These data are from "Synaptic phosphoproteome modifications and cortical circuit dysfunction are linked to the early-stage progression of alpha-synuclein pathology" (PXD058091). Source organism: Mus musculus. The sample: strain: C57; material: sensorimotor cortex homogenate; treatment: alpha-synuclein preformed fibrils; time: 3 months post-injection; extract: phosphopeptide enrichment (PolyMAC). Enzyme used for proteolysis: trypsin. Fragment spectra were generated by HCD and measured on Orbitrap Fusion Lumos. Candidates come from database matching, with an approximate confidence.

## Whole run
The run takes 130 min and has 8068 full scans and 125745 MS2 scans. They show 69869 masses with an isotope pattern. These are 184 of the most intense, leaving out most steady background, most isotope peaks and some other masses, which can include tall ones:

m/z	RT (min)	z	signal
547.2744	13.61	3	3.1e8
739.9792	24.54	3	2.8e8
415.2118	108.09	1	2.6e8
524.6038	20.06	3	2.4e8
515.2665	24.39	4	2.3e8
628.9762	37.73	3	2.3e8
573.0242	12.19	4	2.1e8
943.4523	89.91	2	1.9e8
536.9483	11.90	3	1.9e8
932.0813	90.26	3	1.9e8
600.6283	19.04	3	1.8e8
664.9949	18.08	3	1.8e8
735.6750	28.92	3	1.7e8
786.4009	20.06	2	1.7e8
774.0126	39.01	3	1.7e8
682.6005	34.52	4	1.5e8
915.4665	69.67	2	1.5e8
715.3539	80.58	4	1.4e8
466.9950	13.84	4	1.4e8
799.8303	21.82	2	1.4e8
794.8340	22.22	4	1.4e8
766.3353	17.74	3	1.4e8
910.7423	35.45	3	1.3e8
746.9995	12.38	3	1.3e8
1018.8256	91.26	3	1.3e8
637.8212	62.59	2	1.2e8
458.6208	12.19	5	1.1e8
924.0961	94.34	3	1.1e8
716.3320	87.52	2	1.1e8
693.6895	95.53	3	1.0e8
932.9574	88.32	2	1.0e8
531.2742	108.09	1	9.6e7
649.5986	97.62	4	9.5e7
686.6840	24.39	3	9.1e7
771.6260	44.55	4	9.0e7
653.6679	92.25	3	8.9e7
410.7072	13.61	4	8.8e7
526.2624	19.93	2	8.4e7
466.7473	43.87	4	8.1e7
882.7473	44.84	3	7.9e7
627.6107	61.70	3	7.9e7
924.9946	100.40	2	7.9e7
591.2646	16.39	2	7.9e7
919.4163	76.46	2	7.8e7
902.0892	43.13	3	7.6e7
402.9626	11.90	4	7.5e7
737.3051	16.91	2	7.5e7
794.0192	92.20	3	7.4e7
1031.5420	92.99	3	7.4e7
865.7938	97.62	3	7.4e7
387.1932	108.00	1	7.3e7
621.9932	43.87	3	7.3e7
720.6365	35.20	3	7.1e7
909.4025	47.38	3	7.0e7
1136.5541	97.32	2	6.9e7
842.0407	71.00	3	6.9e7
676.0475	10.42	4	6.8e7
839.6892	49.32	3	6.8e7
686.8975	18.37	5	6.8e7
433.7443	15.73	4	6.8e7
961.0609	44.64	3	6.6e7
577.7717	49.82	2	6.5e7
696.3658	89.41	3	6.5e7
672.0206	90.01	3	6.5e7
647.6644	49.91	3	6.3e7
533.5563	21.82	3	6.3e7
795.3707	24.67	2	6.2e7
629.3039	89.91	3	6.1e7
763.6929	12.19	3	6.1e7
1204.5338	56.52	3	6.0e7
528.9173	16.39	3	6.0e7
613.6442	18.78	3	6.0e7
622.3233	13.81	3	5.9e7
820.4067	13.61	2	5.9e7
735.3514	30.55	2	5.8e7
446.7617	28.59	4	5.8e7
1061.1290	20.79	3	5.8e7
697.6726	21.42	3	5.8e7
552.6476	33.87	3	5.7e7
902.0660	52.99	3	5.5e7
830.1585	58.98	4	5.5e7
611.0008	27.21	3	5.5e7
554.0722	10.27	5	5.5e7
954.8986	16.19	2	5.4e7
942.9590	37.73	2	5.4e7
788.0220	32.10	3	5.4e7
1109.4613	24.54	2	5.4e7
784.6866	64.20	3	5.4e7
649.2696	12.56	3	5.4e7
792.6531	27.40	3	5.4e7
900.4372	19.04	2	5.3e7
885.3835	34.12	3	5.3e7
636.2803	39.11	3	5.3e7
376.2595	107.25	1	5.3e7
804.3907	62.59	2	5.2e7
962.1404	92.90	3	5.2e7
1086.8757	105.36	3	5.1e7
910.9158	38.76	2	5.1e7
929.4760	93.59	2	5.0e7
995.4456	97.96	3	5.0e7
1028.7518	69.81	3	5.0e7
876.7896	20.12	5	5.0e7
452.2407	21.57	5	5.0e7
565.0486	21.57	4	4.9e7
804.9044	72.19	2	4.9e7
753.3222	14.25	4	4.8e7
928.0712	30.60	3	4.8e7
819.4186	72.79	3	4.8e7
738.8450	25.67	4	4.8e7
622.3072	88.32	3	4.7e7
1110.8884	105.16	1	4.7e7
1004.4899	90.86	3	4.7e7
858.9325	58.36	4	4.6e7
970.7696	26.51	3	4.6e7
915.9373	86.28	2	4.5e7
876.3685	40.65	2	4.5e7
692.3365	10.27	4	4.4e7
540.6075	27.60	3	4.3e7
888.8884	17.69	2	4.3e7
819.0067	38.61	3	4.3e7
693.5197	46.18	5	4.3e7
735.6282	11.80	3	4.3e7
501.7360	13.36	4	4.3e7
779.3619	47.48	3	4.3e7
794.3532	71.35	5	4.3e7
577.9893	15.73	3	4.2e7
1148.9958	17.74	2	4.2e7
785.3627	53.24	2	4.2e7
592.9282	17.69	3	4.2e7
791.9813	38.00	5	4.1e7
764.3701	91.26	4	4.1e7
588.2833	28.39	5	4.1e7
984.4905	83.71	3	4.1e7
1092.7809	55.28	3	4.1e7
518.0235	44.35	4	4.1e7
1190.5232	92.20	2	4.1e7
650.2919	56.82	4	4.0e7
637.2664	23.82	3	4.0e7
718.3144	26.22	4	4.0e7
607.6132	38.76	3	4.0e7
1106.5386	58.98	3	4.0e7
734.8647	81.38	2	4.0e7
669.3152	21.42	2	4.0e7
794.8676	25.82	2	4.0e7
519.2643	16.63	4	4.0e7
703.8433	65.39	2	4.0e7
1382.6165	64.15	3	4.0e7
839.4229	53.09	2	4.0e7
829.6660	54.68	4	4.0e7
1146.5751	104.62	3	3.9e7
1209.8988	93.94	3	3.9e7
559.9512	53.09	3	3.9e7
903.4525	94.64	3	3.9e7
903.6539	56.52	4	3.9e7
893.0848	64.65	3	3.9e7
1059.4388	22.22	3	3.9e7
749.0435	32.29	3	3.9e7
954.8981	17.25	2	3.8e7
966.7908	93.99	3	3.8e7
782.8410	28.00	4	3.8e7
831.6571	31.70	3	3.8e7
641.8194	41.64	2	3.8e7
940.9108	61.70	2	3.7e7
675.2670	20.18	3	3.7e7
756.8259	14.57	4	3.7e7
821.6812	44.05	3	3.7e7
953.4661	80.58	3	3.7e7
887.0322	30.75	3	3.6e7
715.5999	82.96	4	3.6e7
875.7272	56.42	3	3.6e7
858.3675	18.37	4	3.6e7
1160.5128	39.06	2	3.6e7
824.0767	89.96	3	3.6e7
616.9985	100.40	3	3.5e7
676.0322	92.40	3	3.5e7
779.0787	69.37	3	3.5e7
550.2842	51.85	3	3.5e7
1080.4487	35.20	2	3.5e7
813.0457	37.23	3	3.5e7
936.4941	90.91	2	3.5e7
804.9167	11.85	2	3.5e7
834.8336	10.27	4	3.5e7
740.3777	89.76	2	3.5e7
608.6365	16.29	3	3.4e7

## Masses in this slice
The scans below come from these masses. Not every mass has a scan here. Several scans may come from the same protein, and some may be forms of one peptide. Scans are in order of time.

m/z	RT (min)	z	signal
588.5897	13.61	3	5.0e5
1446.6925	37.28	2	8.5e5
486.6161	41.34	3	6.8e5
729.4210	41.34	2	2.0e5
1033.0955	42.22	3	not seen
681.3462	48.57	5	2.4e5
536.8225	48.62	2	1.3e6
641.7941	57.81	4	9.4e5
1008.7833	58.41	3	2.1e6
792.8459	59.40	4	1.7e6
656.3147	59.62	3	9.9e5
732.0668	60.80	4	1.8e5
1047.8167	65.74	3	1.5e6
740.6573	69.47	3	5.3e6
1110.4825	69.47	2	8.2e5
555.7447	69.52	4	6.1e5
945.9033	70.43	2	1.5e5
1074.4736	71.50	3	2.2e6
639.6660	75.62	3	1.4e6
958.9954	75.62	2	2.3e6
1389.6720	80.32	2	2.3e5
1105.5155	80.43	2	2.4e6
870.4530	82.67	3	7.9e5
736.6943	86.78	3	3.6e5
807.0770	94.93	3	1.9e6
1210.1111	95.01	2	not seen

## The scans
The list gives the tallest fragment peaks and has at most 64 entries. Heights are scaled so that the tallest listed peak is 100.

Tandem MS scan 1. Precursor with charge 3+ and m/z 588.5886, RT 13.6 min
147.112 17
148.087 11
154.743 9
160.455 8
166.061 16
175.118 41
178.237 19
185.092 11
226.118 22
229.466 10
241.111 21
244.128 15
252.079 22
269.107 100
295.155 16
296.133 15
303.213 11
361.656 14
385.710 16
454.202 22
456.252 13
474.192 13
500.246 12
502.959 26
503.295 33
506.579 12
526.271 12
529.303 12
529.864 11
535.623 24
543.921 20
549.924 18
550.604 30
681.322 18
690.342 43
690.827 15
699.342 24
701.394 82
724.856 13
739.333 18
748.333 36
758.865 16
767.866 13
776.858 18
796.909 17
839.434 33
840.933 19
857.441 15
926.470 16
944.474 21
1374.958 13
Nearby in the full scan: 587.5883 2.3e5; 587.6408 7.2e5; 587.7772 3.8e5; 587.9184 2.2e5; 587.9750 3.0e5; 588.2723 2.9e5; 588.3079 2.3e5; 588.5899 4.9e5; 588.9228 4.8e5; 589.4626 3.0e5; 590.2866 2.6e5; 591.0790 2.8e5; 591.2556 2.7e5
Proposed peptides:
#1 MHSATGHSSS[Phospho]PTGSLAR (highly likely)
From: NHS like 2 (Nhsl2, A0A0G2JFH6)
What each peak is: 175.118: y1+, 241.111: a2+, 269.107: b2+, 296.133: int(HSA), 361.656: b7++, 385.710: y8-H3PO4++, 503.295: y5+, 699.342: y15-H3PO4++, 701.394: y7+, 748.333: y15++, 767.866: y16-H3PO4++, 857.441: y9-H3PO4+, 944.474: y10-H3PO4+

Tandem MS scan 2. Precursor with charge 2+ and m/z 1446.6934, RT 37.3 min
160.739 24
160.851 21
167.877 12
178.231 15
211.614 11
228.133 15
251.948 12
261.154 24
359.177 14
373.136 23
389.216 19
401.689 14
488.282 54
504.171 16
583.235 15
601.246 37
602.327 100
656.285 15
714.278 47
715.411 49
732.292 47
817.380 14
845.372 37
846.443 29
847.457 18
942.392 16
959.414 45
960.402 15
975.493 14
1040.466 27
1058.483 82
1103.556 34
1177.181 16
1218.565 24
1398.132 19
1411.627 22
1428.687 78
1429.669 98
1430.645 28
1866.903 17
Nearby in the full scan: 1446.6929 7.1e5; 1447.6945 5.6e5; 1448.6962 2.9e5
Proposed peptides:
#1 RC[Carbamidomethyl]PTSEAQKRPADVS[Phospho]PASVSGELNAGK (less likely)
#2 RAELVEIIVETEAQT[Phospho]GVS[Phospho]GFNVAGGGK at M+1 (less likely)
#3 RAELVEIIVET[Phospho]EAQTGVS[Phospho]GFNVAGGGK at M+1 (less likely)
What each peak is for the leading candidate: 389.216: y4+, 714.278: b6-NH3+

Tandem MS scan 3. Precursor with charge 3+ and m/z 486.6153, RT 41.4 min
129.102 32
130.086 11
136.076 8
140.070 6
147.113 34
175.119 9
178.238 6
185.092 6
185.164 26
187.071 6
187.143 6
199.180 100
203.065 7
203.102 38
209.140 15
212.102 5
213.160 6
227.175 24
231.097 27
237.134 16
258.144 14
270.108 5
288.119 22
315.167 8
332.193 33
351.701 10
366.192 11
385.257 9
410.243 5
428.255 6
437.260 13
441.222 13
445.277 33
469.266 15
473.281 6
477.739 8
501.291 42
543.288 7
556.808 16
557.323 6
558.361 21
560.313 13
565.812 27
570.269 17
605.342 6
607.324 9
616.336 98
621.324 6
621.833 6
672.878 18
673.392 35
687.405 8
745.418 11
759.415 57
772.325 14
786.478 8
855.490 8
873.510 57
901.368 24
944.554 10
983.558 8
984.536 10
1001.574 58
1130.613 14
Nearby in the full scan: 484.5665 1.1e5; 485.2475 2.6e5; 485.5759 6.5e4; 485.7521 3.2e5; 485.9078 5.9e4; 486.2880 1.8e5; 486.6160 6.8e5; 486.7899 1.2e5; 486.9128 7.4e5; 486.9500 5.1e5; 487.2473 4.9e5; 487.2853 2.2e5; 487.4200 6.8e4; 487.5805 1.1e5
Proposed peptides:
#1 IITEGASILRQEK (almost certain)
From: Protein phosphatase 3 catalytic subunit alpha (Ppp3ca, P63328)
What each peak is: 129.102: y1-H2O+, 130.086: y1-NH3+, 147.113: y1+, 187.071: int(EG), 199.180: a2+, 203.102: int(TE-CO), 227.175: b2+, 231.097: int(TE), 258.144: y2-H2O+, 270.108: int(TEG-H2O), 288.119: int(TEG), 428.255: y7-H2O++, 437.260: y7++, 501.291: y9++, 543.288: y4-NH3+, 556.808: y10-H2O++, 560.313: y4+, 565.812: y10++, 607.324: y11-H2O++, 616.336: y11++, 672.878: y12++, 673.392: y5+, 786.478: y6+, 855.490: y7-H2O+, 873.510: y7+, 944.554: y8+, 983.558: y9-H2O+, 984.536: y9-NH3+, 1001.574: y9+, 1130.613: y10+

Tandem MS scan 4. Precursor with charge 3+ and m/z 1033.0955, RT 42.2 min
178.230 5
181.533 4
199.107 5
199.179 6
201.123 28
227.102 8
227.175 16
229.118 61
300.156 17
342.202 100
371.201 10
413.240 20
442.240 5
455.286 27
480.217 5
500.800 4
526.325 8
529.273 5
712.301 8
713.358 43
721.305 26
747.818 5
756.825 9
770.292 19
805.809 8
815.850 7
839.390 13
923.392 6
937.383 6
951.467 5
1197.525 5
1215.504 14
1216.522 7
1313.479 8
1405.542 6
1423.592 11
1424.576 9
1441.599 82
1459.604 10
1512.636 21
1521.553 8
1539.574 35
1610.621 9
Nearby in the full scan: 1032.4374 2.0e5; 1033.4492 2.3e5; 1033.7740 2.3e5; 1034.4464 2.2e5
Proposed peptides: unassigned

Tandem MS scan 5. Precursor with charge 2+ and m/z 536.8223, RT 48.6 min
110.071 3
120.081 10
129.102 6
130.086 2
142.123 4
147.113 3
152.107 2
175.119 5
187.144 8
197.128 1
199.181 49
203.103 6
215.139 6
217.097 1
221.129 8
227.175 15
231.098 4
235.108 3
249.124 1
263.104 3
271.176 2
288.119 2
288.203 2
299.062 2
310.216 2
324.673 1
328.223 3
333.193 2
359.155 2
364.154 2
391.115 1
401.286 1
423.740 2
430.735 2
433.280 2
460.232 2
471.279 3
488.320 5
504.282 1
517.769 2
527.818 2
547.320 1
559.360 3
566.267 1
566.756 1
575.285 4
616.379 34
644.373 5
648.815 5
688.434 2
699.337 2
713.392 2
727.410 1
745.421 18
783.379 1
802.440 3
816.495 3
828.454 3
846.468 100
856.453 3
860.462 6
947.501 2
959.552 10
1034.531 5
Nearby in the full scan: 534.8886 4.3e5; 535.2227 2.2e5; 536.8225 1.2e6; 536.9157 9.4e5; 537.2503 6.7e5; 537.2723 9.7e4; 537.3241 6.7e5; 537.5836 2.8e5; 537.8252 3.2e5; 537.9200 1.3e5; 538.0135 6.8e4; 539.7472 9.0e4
Against scan 3, this peptide measures about 385.19 Da lighter. Shared peaks include that scan's b2+. Shifted by that mass: scan 3's y4+ to 175.119 (y1+ here), y5+ to 288.203 (y2+ here), y6+ to 401.286 (y3+ here), y7+ to 488.320 (y4+ here), y8+ to 559.360 (y5+ here).
Proposed peptides:
#1 IITEGASILR (almost certain)
From: Protein phosphatase 3 catalytic subunit alpha (Ppp3ca, P63328)
What each peak is: 175.119: y1+, 187.144: int(IT-CO), 197.128: int(IT-H2O), 199.181: a2+, 203.103: int(TE-CO), 215.139: int(IT), 227.175: b2+, 231.098: int(TE), 271.176: y2-NH3+, 288.119: int(TEG), 288.203: y2+, 310.216: b3-H2O+, 328.223: b3+, 359.155: int(TEGA), 401.286: y3+, 423.740: y8++, 471.279: y9-H2O++, 488.320: y4+, 527.818: precursor-H2O++, 559.360: y5+, 616.379: y6+, 727.410: y7-H2O+, 745.421: y7+, 828.454: y8-H2O+, 846.468: y8+, 959.552: y9+

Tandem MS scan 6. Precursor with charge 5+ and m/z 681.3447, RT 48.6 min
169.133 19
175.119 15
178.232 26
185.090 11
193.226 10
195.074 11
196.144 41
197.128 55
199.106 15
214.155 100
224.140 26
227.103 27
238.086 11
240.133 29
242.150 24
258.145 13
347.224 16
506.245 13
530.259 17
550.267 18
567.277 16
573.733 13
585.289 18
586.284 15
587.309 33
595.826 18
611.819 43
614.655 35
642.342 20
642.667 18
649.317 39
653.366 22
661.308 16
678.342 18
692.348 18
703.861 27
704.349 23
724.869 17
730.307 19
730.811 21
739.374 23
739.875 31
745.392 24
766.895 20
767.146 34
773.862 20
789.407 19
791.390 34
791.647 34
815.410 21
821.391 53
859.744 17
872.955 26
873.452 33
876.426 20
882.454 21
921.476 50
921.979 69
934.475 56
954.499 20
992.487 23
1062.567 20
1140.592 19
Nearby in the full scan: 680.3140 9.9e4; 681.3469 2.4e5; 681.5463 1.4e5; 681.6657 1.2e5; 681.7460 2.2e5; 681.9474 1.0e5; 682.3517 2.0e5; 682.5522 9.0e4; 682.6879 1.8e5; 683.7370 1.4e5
Proposed peptides: none found

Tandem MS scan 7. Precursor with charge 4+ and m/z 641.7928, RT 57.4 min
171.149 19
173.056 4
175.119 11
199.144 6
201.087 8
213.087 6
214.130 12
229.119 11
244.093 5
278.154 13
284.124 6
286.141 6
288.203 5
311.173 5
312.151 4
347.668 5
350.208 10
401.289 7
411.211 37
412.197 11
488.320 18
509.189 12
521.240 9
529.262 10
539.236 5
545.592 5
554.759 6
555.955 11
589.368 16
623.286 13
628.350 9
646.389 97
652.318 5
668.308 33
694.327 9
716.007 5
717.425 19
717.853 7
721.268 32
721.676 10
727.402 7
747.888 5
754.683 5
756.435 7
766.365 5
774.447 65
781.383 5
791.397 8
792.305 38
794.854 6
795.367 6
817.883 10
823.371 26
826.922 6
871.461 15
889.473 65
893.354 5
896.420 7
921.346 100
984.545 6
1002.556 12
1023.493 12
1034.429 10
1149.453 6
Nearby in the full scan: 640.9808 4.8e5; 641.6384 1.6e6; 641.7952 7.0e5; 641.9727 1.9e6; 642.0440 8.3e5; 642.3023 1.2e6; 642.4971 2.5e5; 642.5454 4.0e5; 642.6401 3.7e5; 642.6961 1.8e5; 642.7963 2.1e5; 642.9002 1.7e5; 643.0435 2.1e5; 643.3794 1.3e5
Proposed peptides: unassigned

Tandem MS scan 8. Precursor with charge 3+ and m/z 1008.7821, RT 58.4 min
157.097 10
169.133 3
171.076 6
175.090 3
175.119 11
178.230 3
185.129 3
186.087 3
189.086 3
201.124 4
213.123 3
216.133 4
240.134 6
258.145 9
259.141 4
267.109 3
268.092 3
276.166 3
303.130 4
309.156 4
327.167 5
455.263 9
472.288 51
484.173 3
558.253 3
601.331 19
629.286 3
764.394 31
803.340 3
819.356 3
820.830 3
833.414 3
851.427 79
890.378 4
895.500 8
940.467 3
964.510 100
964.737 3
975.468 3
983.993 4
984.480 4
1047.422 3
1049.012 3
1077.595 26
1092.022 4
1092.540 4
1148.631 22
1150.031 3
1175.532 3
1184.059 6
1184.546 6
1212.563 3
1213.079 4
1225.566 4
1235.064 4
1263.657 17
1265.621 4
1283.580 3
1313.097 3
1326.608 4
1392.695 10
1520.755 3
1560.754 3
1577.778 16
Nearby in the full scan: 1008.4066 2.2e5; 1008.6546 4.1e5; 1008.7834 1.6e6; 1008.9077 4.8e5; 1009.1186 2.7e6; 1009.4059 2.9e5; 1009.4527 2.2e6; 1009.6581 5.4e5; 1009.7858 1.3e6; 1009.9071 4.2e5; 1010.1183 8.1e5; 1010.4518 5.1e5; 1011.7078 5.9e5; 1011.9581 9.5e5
Proposed peptides:
#1 GVTSNTS[Phospho]DSESSSKGQEDAILSYEPVTR (more likely than not)
#2 GVTSNT[Phospho]SDSESSSKGQEDAILSYEPVTR (less likely)
#3 GVTSNTSDS[Phospho]ESSSKGQEDAILSYEPVTR (less likely)
From: Disks large homolog 3 (Dlg3, P70175)
What each peak is for the leading candidate: 157.097: b2+, 171.076: int(TS-H2O), 175.119: y1+, 185.129: int(AI), 186.087: int(GQ), 189.086: int(TS), 201.124: int(VT), 216.133: int(SK), 240.134: b3-H2O+, 258.145: b3+, 259.141: y2-NH3+, 276.166: y2+, 303.130: int(TSN), 327.167: b4-H2O+, 455.263: y4-NH3+, 472.288: y4+, 601.331: y5+, 629.286: b7-H3PO4+, 764.394: y6+, 833.414: y7-H2O+, 851.427: y7+, 940.467: y17++, 964.510: y8+, 975.468: y18-NH3++, 983.993: y18++, 1047.422: b11-H3PO4+, 1077.595: y9+, 1092.022: y20++, 1148.631: y10+, 1184.059: y22-H3PO4++, 1263.657: y11+, 1392.695: y12+, 1520.755: y13+, 1560.754: y14-NH3+, 1577.778: y14+

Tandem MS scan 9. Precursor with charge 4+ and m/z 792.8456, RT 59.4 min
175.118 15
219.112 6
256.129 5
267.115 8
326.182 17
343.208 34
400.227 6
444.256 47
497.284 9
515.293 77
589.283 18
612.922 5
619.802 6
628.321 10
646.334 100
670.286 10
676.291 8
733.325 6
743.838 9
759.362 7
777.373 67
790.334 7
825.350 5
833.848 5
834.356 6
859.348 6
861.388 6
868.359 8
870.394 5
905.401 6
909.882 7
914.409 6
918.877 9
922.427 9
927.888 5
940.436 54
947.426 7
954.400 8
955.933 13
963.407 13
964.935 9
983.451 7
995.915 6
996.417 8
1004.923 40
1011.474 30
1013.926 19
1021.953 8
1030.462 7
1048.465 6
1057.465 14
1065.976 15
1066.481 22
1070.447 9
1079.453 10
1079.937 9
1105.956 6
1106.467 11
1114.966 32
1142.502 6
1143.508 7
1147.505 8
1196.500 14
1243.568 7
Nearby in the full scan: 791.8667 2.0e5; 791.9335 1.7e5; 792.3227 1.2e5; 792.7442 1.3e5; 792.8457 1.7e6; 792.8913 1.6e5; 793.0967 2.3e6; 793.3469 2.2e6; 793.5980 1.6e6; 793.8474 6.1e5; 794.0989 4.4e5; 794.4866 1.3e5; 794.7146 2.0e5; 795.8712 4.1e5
Proposed peptides:
#1 DKAHHPLSGS[Phospho]PEENSSTATMAYMMATPAR (more likely than not)
#2 DKAHHPLS[Phospho]GSPEENSSTATMAYMMATPAR (less likely)
From: Rho GTPase-activating protein 32 (Arhgap32, Q811P8)
What each peak is for the leading candidate: 175.118: y1+, 326.182: y3-NH3+, 343.208: y3+, 444.256: y4+, 497.284: y5-H2O+, 515.293: y5+, 589.283: b5+, 619.802: b12-H3PO4++, 628.321: y6-H2O+, 646.334: y6+, 676.291: b19+++, 759.362: y7-H2O+, 777.373: y7+, 790.334: b14++, 833.848: b15++, 834.356: b15++ isotope, 868.359: b16-H2O++, 914.409: b18-H3PO4++, 918.877: b17-H2O++, 922.427: y8-H2O+, 927.888: b17++, 940.436: y8+, 954.400: b18-H2O++, 963.407: b18++, 964.935: b19-H3PO4++, 1004.923: b19-H2O++, 1011.474: y9+, 1013.926: b19++, 1030.462: b20-H3PO4++, 1065.976: b21-H3PO4++, 1066.481: b21-H3PO4++ isotope, 1070.447: b20-H2O++, 1079.453: b20++, 1105.956: b21-H2O++, 1106.467: b21-NH3++, 1114.966: b21++, 1142.502: y10+, 1143.508: y10+ isotope, 1147.505: b22-H3PO4++, 1196.500: b22++, 1243.568: y11+

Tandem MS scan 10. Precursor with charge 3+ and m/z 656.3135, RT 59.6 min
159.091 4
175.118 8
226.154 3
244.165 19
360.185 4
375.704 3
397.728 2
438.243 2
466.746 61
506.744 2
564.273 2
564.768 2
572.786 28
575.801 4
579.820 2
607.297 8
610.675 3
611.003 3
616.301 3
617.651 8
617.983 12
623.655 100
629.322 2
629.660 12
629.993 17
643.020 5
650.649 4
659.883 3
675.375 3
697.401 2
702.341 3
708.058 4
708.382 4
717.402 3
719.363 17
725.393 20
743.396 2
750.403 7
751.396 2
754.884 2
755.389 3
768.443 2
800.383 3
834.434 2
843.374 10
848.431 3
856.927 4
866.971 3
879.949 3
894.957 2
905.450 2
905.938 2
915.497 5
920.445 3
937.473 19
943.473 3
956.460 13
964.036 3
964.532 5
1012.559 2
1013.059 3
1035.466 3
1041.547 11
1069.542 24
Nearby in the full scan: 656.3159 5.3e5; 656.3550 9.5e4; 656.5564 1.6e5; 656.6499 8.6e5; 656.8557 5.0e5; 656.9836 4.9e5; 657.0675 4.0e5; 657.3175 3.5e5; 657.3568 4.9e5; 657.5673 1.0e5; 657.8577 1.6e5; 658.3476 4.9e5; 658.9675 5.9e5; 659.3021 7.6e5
Proposed peptides:
#1 RLALSDS[Phospho]PDGRPGGFWR (highly likely)
#2 RLALS[Phospho]DSPDGRPGGFWR (less likely)
From: Voltage-gated potassium channel KCNC1 (Kcnc1, P15388)
What each peak is for the leading candidate: 159.091: imm. W, 175.118: y1+, 360.185: y6++, 466.746: y8++, 564.273: y10-NH3++, 572.786: y10++, 575.801: b11-H3PO4++, 607.297: y11-H3PO4++, 623.655: precursor-H3PO4+++, 702.341: y6-NH3+, 719.363: y6+, 725.393: b7-H3PO4+, 754.884: b15-H3PO4++, 755.389: b15-H3PO4++ isotope, 800.383: y15-H3PO4++, 856.927: y16-H3PO4++, 937.473: b9-H3PO4+

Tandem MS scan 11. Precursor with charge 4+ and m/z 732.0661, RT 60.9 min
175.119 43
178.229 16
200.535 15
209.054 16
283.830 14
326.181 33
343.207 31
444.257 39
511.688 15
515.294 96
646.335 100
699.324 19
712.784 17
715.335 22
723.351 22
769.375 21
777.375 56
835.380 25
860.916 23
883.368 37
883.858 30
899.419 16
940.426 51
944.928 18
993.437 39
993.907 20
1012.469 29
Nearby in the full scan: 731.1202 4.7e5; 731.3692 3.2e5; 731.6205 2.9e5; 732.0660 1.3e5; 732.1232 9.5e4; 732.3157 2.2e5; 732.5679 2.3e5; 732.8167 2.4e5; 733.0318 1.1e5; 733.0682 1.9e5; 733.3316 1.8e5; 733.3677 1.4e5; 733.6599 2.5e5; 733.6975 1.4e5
Proposed peptides:
#1 AHHPLSGS[Phospho]PEENSSTATMAYMMATPAR (about even)
#2 AHHPLSGSPEENSSTAT[Phospho]MAYMMATPAR (less likely)
#3 AHHPLS[Phospho]GSPEENSSTATMAYMMATPAR (less likely)
#4 AHHPLSGSPEENSST[Phospho]ATMAYMMATPAR (less likely)
From: Rho GTPase-activating protein 32 (Arhgap32, Q811P8), if the peptide is right
What each peak is for the leading candidate: 175.119: y1+, 326.181: y3-NH3+, 343.207: y3+, 444.257: y4+, 515.294: y5+, 646.335: y6+, 699.324: y13-H2O++, 769.375: b8-H3PO4+, 777.375: y7+, 883.368: b17-H2O++, 883.858: b17-NH3++

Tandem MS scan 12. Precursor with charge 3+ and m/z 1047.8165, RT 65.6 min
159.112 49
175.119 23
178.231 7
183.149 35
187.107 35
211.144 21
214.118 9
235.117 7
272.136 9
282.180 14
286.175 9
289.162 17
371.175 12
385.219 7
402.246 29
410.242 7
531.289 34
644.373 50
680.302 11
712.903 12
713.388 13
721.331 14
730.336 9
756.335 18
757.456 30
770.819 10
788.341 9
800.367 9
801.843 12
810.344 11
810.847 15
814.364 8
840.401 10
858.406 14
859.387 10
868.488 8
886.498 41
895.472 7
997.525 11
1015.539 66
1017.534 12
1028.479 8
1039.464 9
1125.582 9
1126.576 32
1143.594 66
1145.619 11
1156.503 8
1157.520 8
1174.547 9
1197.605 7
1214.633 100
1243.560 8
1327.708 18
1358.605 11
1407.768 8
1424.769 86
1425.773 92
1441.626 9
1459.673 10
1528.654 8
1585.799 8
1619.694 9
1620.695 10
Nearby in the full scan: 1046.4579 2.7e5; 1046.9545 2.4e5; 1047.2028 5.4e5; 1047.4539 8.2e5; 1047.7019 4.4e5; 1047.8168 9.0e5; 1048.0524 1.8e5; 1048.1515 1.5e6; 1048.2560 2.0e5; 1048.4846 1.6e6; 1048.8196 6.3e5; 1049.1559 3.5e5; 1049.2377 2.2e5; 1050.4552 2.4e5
Proposed peptides:
#1 SVVNS[Phospho]PHHSTQSDTC[Carbamidomethyl]PLAQEEILEINR (less likely)
#2 SVVNSPHHSTQS[Phospho]DTC[Carbamidomethyl]PLAQEEILEINR (less likely)
#3 SVVNSPHHS[Phospho]TQSDTC[Carbamidomethyl]PLAQEEILEINR (less likely)
#4 SVVNSPHHSTQSDT[Phospho]C[Carbamidomethyl]PLAQEEILEINR (less likely)
From: Voltage-gated potassium channel KCNC1 (Kcnc1, P15388)
What each peak is for the leading candidate: 159.112: a2+, 175.119: y1+, 183.149: int(PL-CO), 187.107: b2+, 211.144: int(PL), 214.118: int(VN), 235.117: int(PH), 272.136: y2-NH3+, 282.180: int(PLA), 286.175: b3+, 289.162: y2+, 371.175: int(C[Carbamidomethyl]PL), 385.219: y3-NH3+, 402.246: y3+, 410.242: int(PLAQ), 531.289: y4+, 644.373: y5+, 730.336: b14-H3PO4++, 757.456: y6+, 810.344: b15-H3PO4++, 810.847: b15-H3PO4++ isotope, 840.401: b8-H3PO4+, 868.488: y7-H2O+, 886.498: y7+, 997.525: y8-H2O+, 1015.539: y8+, 1028.479: b10-H3PO4+, 1125.582: y9-H2O+, 1126.576: y9-NH3+, 1143.594: y9+, 1197.605: y10-NH3+, 1214.633: y10+, 1327.708: y11+, 1358.605: b13-H3PO4+, 1424.769: y12+, 1425.773: y12+ isotope, 1619.694: b15-H3PO4+, 1620.695: b15-H3PO4+ isotope

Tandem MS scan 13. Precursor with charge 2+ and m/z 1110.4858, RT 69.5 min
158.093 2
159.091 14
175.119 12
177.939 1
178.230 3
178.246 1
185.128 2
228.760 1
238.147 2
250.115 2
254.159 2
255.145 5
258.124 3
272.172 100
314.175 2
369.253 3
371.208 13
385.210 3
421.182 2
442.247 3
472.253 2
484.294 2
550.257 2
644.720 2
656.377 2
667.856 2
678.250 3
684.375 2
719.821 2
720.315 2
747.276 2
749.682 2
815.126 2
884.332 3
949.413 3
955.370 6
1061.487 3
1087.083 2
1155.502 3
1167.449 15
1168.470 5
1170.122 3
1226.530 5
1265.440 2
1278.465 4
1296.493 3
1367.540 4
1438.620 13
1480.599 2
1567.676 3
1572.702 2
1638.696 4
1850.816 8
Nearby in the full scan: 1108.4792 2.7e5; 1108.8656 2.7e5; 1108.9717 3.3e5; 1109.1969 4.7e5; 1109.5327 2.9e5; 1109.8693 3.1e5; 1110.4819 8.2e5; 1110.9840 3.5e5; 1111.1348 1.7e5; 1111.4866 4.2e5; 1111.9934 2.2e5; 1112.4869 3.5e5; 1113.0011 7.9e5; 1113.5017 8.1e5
Proposed peptides:
#1 LAWLAEPDAHS[Phospho]HFDYDPR (almost certain)
From: Voltage-gated potassium channel KCNC1 (Kcnc1, P15388)
What each peak is: 158.093: y1-NH3+, 159.091: imm. W, 175.119: y1+, 185.128: b2+, 254.159: y2-H2O+, 255.145: y2-NH3+, 258.124: int(AW), 272.172: y2+, 371.208: b3+, 421.182: int(PDAH), 442.247: int(AWLA), 484.294: b4+, 550.257: y4+, 656.377: a6+, 684.375: b6+, 719.821: y12-H3PO4++, 949.413: y7+, 1061.487: precursor-H3PO4++, 1155.502: y9-H3PO4+, 1226.530: y10-H3PO4+, 1438.620: y12-H3PO4+, 1567.676: y13-H3PO4+, 1572.702: b14-H3PO4+, 1638.696: y14-H3PO4+, 1850.816: b16-H3PO4+

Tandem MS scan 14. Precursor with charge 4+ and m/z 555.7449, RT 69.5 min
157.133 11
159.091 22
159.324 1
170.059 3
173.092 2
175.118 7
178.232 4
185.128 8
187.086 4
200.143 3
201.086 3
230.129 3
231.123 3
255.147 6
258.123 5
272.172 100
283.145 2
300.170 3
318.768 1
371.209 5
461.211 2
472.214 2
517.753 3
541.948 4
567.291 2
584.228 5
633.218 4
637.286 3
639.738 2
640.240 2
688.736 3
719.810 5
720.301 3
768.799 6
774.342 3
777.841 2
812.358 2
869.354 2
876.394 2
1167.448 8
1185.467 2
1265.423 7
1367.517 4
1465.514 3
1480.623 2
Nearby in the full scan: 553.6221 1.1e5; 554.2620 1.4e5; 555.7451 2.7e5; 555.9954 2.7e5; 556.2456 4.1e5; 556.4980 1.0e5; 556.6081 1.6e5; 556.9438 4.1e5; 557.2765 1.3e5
Same neutral mass as scan 13, at another charge and at about the same time. Recurring here: scan 13's b2+, b3+, y1+ and y2+.
Proposed peptides:
#1 LAWLAEPDAHS[Phospho]HFDYDPR (highly likely)
From: Voltage-gated potassium channel KCNC1 (Kcnc1, P15388)
What each peak is: 157.133: a2+, 159.091: imm. W, 173.092: int(AE-CO), 175.118: y1+, 185.128: b2+, 201.086: int(AE), 230.129: int(AW-CO), 255.147: y2-NH3+, 258.123: int(AW), 272.172: y2+, 300.170: int(WL), 371.209: b3+, 719.810: y12-H3PO4++, 768.799: y12++, 812.358: y6+, 876.394: y15-H3PO4++

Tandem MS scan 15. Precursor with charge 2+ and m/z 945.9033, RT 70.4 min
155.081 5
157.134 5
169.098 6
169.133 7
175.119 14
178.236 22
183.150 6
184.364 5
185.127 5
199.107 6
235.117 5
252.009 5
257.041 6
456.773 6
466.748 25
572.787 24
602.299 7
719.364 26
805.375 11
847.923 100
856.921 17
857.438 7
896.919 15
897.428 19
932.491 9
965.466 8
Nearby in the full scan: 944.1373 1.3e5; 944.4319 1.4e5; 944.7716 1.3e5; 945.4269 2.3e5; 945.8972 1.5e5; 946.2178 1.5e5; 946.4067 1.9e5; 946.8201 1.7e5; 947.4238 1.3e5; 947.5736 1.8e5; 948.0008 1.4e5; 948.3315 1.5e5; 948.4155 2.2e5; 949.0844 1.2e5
Relative to scan 10, the neutral mass is about 76.13 Da lighter. Recurring here: scan 10's y1+, y6+, y8++ and y10++.
Proposed peptides:
#1 LALS[Phospho]DS[Phospho]PDGRPGGFWR (highly likely)
From: Voltage-gated potassium channel KCNC1 (Kcnc1, P15388)
What each peak is: 157.134: a2+, 175.119: y1+, 185.127: b2+, 466.748: y8++, 572.787: y10++, 719.364: y6+, 896.919: precursor-H3PO4++, 897.428: precursor-H3PO4++ isotope, 932.491: y8+

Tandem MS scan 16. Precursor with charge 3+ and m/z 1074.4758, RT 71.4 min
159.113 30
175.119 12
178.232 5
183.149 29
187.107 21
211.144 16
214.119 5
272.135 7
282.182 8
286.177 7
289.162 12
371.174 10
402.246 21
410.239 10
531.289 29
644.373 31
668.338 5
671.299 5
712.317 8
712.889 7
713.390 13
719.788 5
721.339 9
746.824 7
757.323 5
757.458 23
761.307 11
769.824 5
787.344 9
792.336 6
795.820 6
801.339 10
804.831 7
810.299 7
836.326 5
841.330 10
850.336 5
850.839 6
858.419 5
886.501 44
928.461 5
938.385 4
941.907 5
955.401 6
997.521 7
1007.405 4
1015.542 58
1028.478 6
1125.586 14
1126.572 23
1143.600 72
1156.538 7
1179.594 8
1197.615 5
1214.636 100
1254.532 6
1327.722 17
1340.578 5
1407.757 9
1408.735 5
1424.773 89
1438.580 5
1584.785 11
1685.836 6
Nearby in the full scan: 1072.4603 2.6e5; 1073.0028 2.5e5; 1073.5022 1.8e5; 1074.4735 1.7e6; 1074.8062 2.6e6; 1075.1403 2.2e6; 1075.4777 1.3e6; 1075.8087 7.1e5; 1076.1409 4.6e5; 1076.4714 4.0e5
Proposed peptides:
#1 SVVNS[Phospho]PHHSTQS[Phospho]DTC[Carbamidomethyl]PLAQEEILEINR (more likely than not)
#2 SVVNS[Phospho]PHHS[Phospho]TQSDTC[Carbamidomethyl]PLAQEEILEINR (less likely)
#3 SVVNSPHHS[Phospho]TQS[Phospho]DTC[Carbamidomethyl]PLAQEEILEINR (less likely)
From: Voltage-gated potassium channel KCNC1 (Kcnc1, P15388)
What each peak is for the leading candidate: 159.113: a2+, 175.119: y1+, 183.149: int(PL-CO), 187.107: b2+, 211.144: int(PL), 214.119: int(VN), 272.135: y2-NH3+, 282.182: int(PLA), 286.177: b3+, 289.162: y2+, 371.174: int(C[Carbamidomethyl]PL), 402.246: y3+, 410.239: int(PLAQ), 531.289: y4+, 644.373: y5+, 712.889: y12++, 719.788: b13-H3PO4++, 757.458: y6+, 810.299: b14-H2O++, 850.336: b15-H3PO4++, 850.839: b15-H3PO4++ isotope, 886.501: y7+, 938.385: b8+, 955.401: b17-H3PO4++, 997.521: y8-H2O+, 1007.405: b9-H2O+, 1015.542: y8+, 1125.586: y9-H2O+, 1126.572: y9-NH3+, 1143.600: y9+, 1156.538: b11-H3PO4+, 1197.615: y10-NH3+, 1214.636: y10+, 1254.532: b11+, 1327.722: y11+, 1407.757: y12-NH3+, 1424.773: y12+, 1438.580: b13-H3PO4+

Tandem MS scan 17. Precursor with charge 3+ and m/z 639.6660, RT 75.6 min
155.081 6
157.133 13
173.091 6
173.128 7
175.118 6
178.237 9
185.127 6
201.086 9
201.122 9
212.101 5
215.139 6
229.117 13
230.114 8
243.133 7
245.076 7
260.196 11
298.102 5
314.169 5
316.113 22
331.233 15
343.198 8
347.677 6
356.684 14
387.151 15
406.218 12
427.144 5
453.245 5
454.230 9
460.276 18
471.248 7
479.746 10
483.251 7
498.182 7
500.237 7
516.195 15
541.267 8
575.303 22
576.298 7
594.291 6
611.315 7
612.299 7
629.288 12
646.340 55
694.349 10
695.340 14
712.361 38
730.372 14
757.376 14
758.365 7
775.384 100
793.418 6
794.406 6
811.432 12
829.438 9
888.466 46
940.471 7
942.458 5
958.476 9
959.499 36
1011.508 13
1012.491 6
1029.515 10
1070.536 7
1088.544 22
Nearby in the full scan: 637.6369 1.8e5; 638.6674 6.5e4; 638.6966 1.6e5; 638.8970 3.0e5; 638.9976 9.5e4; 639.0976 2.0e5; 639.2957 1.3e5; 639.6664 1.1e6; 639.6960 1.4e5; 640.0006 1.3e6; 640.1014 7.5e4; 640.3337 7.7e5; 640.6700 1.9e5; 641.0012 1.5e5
Proposed peptides:
#1 QTLQSATVEAIEADEAIK (almost certain)
From: Protein phosphatase 3 catalytic subunit alpha (Ppp3ca, P63328)
What each peak is: 155.081: int(AT-H2O), 157.133: int(AI-CO), 173.091: int(AT), 173.128: int(TV-CO), 185.127: int(AI), 201.086: int(EA), 201.122: int(TV), 212.101: b2-H2O+, 215.139: int(TL), 229.117: int(VE), 230.114: b2+, 243.133: int(IE), 245.076: int(DE), 260.196: y2+, 298.102: int(EAD-H2O), 314.169: int(EAI), 316.113: int(EAD), 331.233: y3+, 343.198: b3+, 387.151: int(ADEA), 453.245: b4-H2O+, 454.230: b4-NH3+, 460.276: y4+, 541.267: b5-NH3+, 575.303: y5+, 611.315: b6-H2O+, 612.299: b6-NH3+, 646.340: y6+, 712.361: b7-H2O+, 730.372: b7+, 757.376: y7-H2O+, 775.384: y7+, 811.432: b8-H2O+, 829.438: b8+, 888.466: y8+, 940.471: b9-H2O+, 958.476: b9+, 959.499: y9+, 1011.508: b10-H2O+, 1012.491: b10-NH3+, 1029.515: b10+, 1070.536: y10-H2O+, 1088.544: y10+

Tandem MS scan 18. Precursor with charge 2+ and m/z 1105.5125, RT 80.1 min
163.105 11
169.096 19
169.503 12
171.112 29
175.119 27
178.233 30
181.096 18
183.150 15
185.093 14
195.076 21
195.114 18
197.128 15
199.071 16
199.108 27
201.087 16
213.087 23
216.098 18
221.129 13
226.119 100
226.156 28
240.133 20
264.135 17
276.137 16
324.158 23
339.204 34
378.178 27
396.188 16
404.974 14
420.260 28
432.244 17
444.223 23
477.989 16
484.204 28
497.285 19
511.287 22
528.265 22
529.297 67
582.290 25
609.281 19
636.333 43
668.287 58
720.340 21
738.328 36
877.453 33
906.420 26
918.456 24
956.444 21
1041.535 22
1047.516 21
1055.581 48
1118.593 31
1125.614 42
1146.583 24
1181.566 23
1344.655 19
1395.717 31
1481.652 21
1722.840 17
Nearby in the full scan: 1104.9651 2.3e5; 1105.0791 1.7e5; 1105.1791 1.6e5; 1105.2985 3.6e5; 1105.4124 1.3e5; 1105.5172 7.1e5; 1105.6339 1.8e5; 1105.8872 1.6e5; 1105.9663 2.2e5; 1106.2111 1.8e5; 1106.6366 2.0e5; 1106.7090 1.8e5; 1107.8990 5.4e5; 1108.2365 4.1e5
Proposed peptides: unknown

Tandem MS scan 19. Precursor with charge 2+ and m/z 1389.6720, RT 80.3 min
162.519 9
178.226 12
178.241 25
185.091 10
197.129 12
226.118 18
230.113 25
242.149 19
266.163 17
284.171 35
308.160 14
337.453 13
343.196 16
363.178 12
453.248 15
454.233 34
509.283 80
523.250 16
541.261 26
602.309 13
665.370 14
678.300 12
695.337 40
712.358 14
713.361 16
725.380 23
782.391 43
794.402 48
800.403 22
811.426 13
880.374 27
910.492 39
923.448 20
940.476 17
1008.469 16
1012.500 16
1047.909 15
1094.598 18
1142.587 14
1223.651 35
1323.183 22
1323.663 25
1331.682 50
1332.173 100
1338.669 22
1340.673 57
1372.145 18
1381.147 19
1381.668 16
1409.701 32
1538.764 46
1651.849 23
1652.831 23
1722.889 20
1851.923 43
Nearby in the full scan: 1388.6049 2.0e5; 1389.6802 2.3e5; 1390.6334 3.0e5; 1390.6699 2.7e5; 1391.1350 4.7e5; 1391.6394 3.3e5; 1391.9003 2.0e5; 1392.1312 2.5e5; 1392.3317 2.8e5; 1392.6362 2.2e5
Proposed peptides:
#1 QTLQSATVEAIEADEAIKGFS[Phospho]PQHK (almost certain)
From: Protein phosphatase 3 catalytic subunit alpha (Ppp3ca, P63328)
What each peak is: 226.118: int(PQ), 230.113: b2+, 242.149: int(LQ), 266.163: y2-H2O+, 284.171: y2+, 343.196: b3+, 363.178: int(PQH), 453.248: b4-H2O+, 454.233: b4-NH3+, 509.283: y4+, 541.261: b5-NH3+, 712.358: b7-H2O+, 725.380: y6-H3PO4+, 782.391: y7-H3PO4+, 811.426: b8-H2O+, 880.374: y7+, 910.492: y8-H3PO4+, 940.476: b9-H2O+, 1008.469: y8+, 1012.500: b10-NH3+, 1094.598: y10-H3PO4+, 1223.651: y11-H3PO4+, 1338.669: y12-H3PO4+, 1340.673: precursor-H3PO4++, 1381.147: precursor-NH3++, 1409.701: y13-H3PO4+, 1538.764: y14-H3PO4+, 1651.849: y15-H3PO4+, 1722.889: y16-H3PO4+, 1851.923: y17-H3PO4+

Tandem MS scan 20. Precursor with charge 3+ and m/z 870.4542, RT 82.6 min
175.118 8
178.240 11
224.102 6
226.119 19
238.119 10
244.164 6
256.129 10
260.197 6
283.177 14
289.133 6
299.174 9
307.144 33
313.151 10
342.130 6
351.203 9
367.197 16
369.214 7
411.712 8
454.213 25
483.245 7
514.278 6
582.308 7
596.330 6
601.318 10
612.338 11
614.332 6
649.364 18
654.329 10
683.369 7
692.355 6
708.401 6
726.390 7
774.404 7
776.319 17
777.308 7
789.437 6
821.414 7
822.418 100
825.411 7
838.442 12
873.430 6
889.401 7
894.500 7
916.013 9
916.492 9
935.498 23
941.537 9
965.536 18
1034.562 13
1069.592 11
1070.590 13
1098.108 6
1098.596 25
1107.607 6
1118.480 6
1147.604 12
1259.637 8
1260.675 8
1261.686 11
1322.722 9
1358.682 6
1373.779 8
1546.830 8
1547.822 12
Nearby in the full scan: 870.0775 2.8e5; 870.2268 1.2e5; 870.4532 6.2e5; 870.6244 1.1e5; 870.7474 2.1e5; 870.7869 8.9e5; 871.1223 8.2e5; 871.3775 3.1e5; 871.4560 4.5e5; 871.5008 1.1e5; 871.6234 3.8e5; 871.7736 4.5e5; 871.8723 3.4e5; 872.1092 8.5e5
Proposed peptides:
#1 STKPSLS[Phospho]PGKPQSSLVIPASLFC[Carbamidomethyl]K (about even)
#2 S[Phospho]TKPSLSPGKPQSSLVIPASLFC[Carbamidomethyl]K (less likely)
#3 STKPS[Phospho]LSPGKPQSSLVIPASLFC[Carbamidomethyl]K (less likely)
From: Guanylate cyclase soluble subunit alpha-1 (Gucy1a1, Q9ERL9)
What each peak is for the leading candidate: 238.119: int(PAS-H2O), 256.129: int(PAS), 283.177: int(PGK), 289.133: y2-H2O+, 299.174: b3-H2O+, 307.144: y2+, 313.151: int(PQS), 369.214: int(IPAS), 411.712: y7++, 454.213: y3+, 612.338: int(PQSSLV), 654.329: y5+, 683.369: b7-H3PO4+, 822.418: y7+, 935.498: y8+, 965.536: b10-H3PO4+, 1034.562: y9+, 1098.108: y21-H3PO4++, 1546.830: y14+, 1547.822: y14+ isotope

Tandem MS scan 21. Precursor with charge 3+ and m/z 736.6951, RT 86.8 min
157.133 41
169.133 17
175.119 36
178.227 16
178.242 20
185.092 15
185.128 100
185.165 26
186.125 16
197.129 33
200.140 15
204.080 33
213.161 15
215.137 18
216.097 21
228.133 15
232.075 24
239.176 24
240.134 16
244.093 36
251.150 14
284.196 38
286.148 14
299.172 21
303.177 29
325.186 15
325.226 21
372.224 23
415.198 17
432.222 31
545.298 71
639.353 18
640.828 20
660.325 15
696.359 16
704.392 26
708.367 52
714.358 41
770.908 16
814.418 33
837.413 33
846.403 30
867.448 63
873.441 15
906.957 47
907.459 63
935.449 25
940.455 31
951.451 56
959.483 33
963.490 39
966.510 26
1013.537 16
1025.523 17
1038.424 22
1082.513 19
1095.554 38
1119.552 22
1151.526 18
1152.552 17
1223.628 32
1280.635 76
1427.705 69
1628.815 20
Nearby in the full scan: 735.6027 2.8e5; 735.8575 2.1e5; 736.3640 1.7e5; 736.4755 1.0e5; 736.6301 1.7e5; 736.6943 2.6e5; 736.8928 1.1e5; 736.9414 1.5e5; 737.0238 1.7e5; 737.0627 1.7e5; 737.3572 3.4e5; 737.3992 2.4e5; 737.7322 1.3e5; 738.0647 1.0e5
Proposed peptides:
#1 GKYAYLLESTMNEYIEQR (almost certain)
From: Glutamate receptor 2 (Gria2, P23819) (or a close relative)
What each peak is: 175.119: y1+, 186.125: b2+, 286.148: y2-NH3+, 303.177: y2+, 415.198: y3-NH3+, 432.222: y3+, 545.298: y4+, 696.359: b6+, 708.367: y5+, 837.413: y6+, 951.451: y7+, 1025.523: b9+, 1082.513: y8+

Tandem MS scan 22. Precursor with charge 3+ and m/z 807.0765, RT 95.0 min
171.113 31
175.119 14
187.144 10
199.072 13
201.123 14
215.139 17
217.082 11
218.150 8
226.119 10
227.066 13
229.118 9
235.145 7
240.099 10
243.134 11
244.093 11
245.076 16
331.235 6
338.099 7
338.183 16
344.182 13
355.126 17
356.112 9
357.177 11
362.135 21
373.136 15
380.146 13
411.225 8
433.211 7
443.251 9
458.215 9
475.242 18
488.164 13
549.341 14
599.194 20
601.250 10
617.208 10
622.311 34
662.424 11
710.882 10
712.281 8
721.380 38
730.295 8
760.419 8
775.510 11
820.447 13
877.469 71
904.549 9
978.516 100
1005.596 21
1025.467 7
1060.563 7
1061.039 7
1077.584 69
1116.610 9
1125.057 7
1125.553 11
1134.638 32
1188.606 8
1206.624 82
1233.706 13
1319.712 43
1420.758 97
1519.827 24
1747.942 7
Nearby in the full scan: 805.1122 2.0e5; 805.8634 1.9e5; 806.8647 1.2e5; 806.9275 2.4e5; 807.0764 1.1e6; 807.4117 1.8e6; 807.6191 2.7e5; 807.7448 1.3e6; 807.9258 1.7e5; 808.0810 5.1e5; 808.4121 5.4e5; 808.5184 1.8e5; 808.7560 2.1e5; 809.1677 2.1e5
Proposed peptides:
#1 GIEDEQDLVTLEVTGVVFHYR (almost certain)
From: Neurocan core protein (Ncan, P55066)
What each peak is: 171.113: b2+, 175.119: y1+, 187.144: int(TL-CO), 201.123: int(VT), 215.139: int(TL), 227.066: int(ED-H2O), 229.118: int(DL), 243.134: int(IE), 244.093: int(QD), 245.076: int(ED), 338.183: y2+, 344.182: int(TLE), 355.126: int(DEQ-H2O), 357.177: int(QDL), 373.136: int(DEQ), 443.251: int(VTLE), 458.215: y3-NH3+, 475.242: y3+, 488.164: int(DEQD), 622.311: y4+, 710.882: y12++, 721.380: y5+, 760.419: y13++, 820.447: y6+, 877.469: y7+, 978.516: y8+, 1060.563: y9-NH3+, 1077.584: y9+, 1125.057: y19++, 1125.553: y19++ isotope, 1206.624: y10+, 1319.712: y11+, 1420.758: y12+, 1519.827: y13+, 1747.942: y15+
Probably co-isolated: ESYVETELIFALAK (2+), giving 217.082: b2+, 218.150: y2+, 331.235: y3+, 380.146: b3+, 549.341: y5+, 662.424: y6+, 775.510: y7+, 904.549: y8+, 1005.596: y9+, 1134.638: y10+, 1233.706: y11+

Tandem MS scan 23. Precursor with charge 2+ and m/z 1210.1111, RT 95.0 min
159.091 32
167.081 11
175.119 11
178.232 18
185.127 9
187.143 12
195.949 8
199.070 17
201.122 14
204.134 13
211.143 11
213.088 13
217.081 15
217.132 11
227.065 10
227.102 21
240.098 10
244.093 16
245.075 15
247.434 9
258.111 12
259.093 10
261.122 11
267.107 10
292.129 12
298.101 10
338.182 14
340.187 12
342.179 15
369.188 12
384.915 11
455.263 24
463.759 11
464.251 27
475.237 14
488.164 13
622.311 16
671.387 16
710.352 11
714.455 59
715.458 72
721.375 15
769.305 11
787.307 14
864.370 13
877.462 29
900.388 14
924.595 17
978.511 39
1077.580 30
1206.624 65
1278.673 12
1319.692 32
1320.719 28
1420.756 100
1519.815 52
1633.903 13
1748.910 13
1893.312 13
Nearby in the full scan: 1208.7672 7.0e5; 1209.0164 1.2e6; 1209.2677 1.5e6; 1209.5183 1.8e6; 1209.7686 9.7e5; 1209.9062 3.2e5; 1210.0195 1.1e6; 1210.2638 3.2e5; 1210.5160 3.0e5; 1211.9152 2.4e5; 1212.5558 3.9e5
Same neutral mass as scan 22, at another charge and at about the same time. Shared peaks include scan 22's y5+, y7+, y8+, y9+, y10+, y11+, y12+ and y13+.
Proposed peptides:
#1 GIEDEQDLVTLEVTGVVFHYR (almost certain)
From: Neurocan core protein (Ncan, P55066)
What each peak is: 175.119: y1+, 338.182: y2+, 475.237: y3+, 488.164: int(DEQD), 622.311: y4+, 721.375: y5+, 769.305: b7-H2O+, 787.307: b7+, 877.462: y7+, 900.388: b8+, 978.511: y8+, 1077.580: y9+, 1206.624: y10+, 1319.692: y11+, 1420.756: y12+, 1519.815: y13+

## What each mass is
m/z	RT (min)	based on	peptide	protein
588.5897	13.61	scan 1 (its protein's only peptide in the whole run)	MHSATGHSSS[Phospho]PTGSLAR	Nhsl2 (rests on one peptide)
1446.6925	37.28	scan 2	RC[Carbamidomethyl]PTSEAQKRPADVS[Phospho]PASVSGELNAGK (only a guess)	-
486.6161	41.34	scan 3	IITEGASILRQEK	Ppp3ca
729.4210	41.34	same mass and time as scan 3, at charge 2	IITEGASILRQEK	Ppp3ca
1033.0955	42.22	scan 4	unknown	-
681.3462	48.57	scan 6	unknown	-
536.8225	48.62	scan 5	IITEGASILR	Ppp3ca
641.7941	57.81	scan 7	unknown	-
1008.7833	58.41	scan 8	GVTSNTS[Phospho]DSESSSKGQEDAILSYEPVTR (site uncertain)	Dlg3
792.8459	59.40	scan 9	DKAHHPLSGS[Phospho]PEENSSTATMAYMMATPAR (site uncertain)	Arhgap32
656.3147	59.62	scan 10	RLALSDS[Phospho]PDGRPGGFWR (site uncertain)	Kcnc1
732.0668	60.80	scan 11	AHHPLSGS[Phospho]PEENSSTATMAYMMATPAR (only a guess)	Arhgap32, if the peptide is right
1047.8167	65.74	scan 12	SVVNS[Phospho]PHHSTQSDTC[Carbamidomethyl]PLAQEEILEINR (site uncertain)	Kcnc1
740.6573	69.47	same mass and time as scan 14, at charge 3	LAWLAEPDAHS[Phospho]HFDYDPR	Kcnc1
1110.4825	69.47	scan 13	LAWLAEPDAHS[Phospho]HFDYDPR	Kcnc1
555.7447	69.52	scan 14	LAWLAEPDAHS[Phospho]HFDYDPR	Kcnc1
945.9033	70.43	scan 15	LALS[Phospho]DS[Phospho]PDGRPGGFWR	Kcnc1
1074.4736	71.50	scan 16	SVVNS[Phospho]PHHSTQS[Phospho]DTC[Carbamidomethyl]PLAQEEILEINR (site uncertain)	Kcnc1
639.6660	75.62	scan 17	QTLQSATVEAIEADEAIK	Ppp3ca
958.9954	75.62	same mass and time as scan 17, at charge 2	QTLQSATVEAIEADEAIK	Ppp3ca
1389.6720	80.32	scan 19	QTLQSATVEAIEADEAIKGFS[Phospho]PQHK	Ppp3ca
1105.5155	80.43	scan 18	unknown	-
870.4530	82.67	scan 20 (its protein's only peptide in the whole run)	STKPSLS[Phospho]PGKPQSSLVIPASLFC[Carbamidomethyl]K (site uncertain)	Gucy1a1 (rests on one peptide)
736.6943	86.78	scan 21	GKYAYLLESTMNEYIEQR	Gria2 (or a close relative)
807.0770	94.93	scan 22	GIEDEQDLVTLEVTGVVFHYR	Ncan
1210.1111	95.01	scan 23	GIEDEQDLVTLEVTGVVFHYR	Ncan

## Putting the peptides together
- Scans 3, 5, 17 and 19: 4 peptides of Protein phosphatase 3 catalytic subunit alpha (Ppp3ca, P63328). These scans cover residues 64-76 and 442-466 of its 521 residues.
- Scans 10, 12, 13, 14, 15 and 16: 4 peptides of Voltage-gated potassium channel KCNC1 (Kcnc1, P15388). These scans cover residues 34-51, 154-170 and 474-500 of its 511 residues.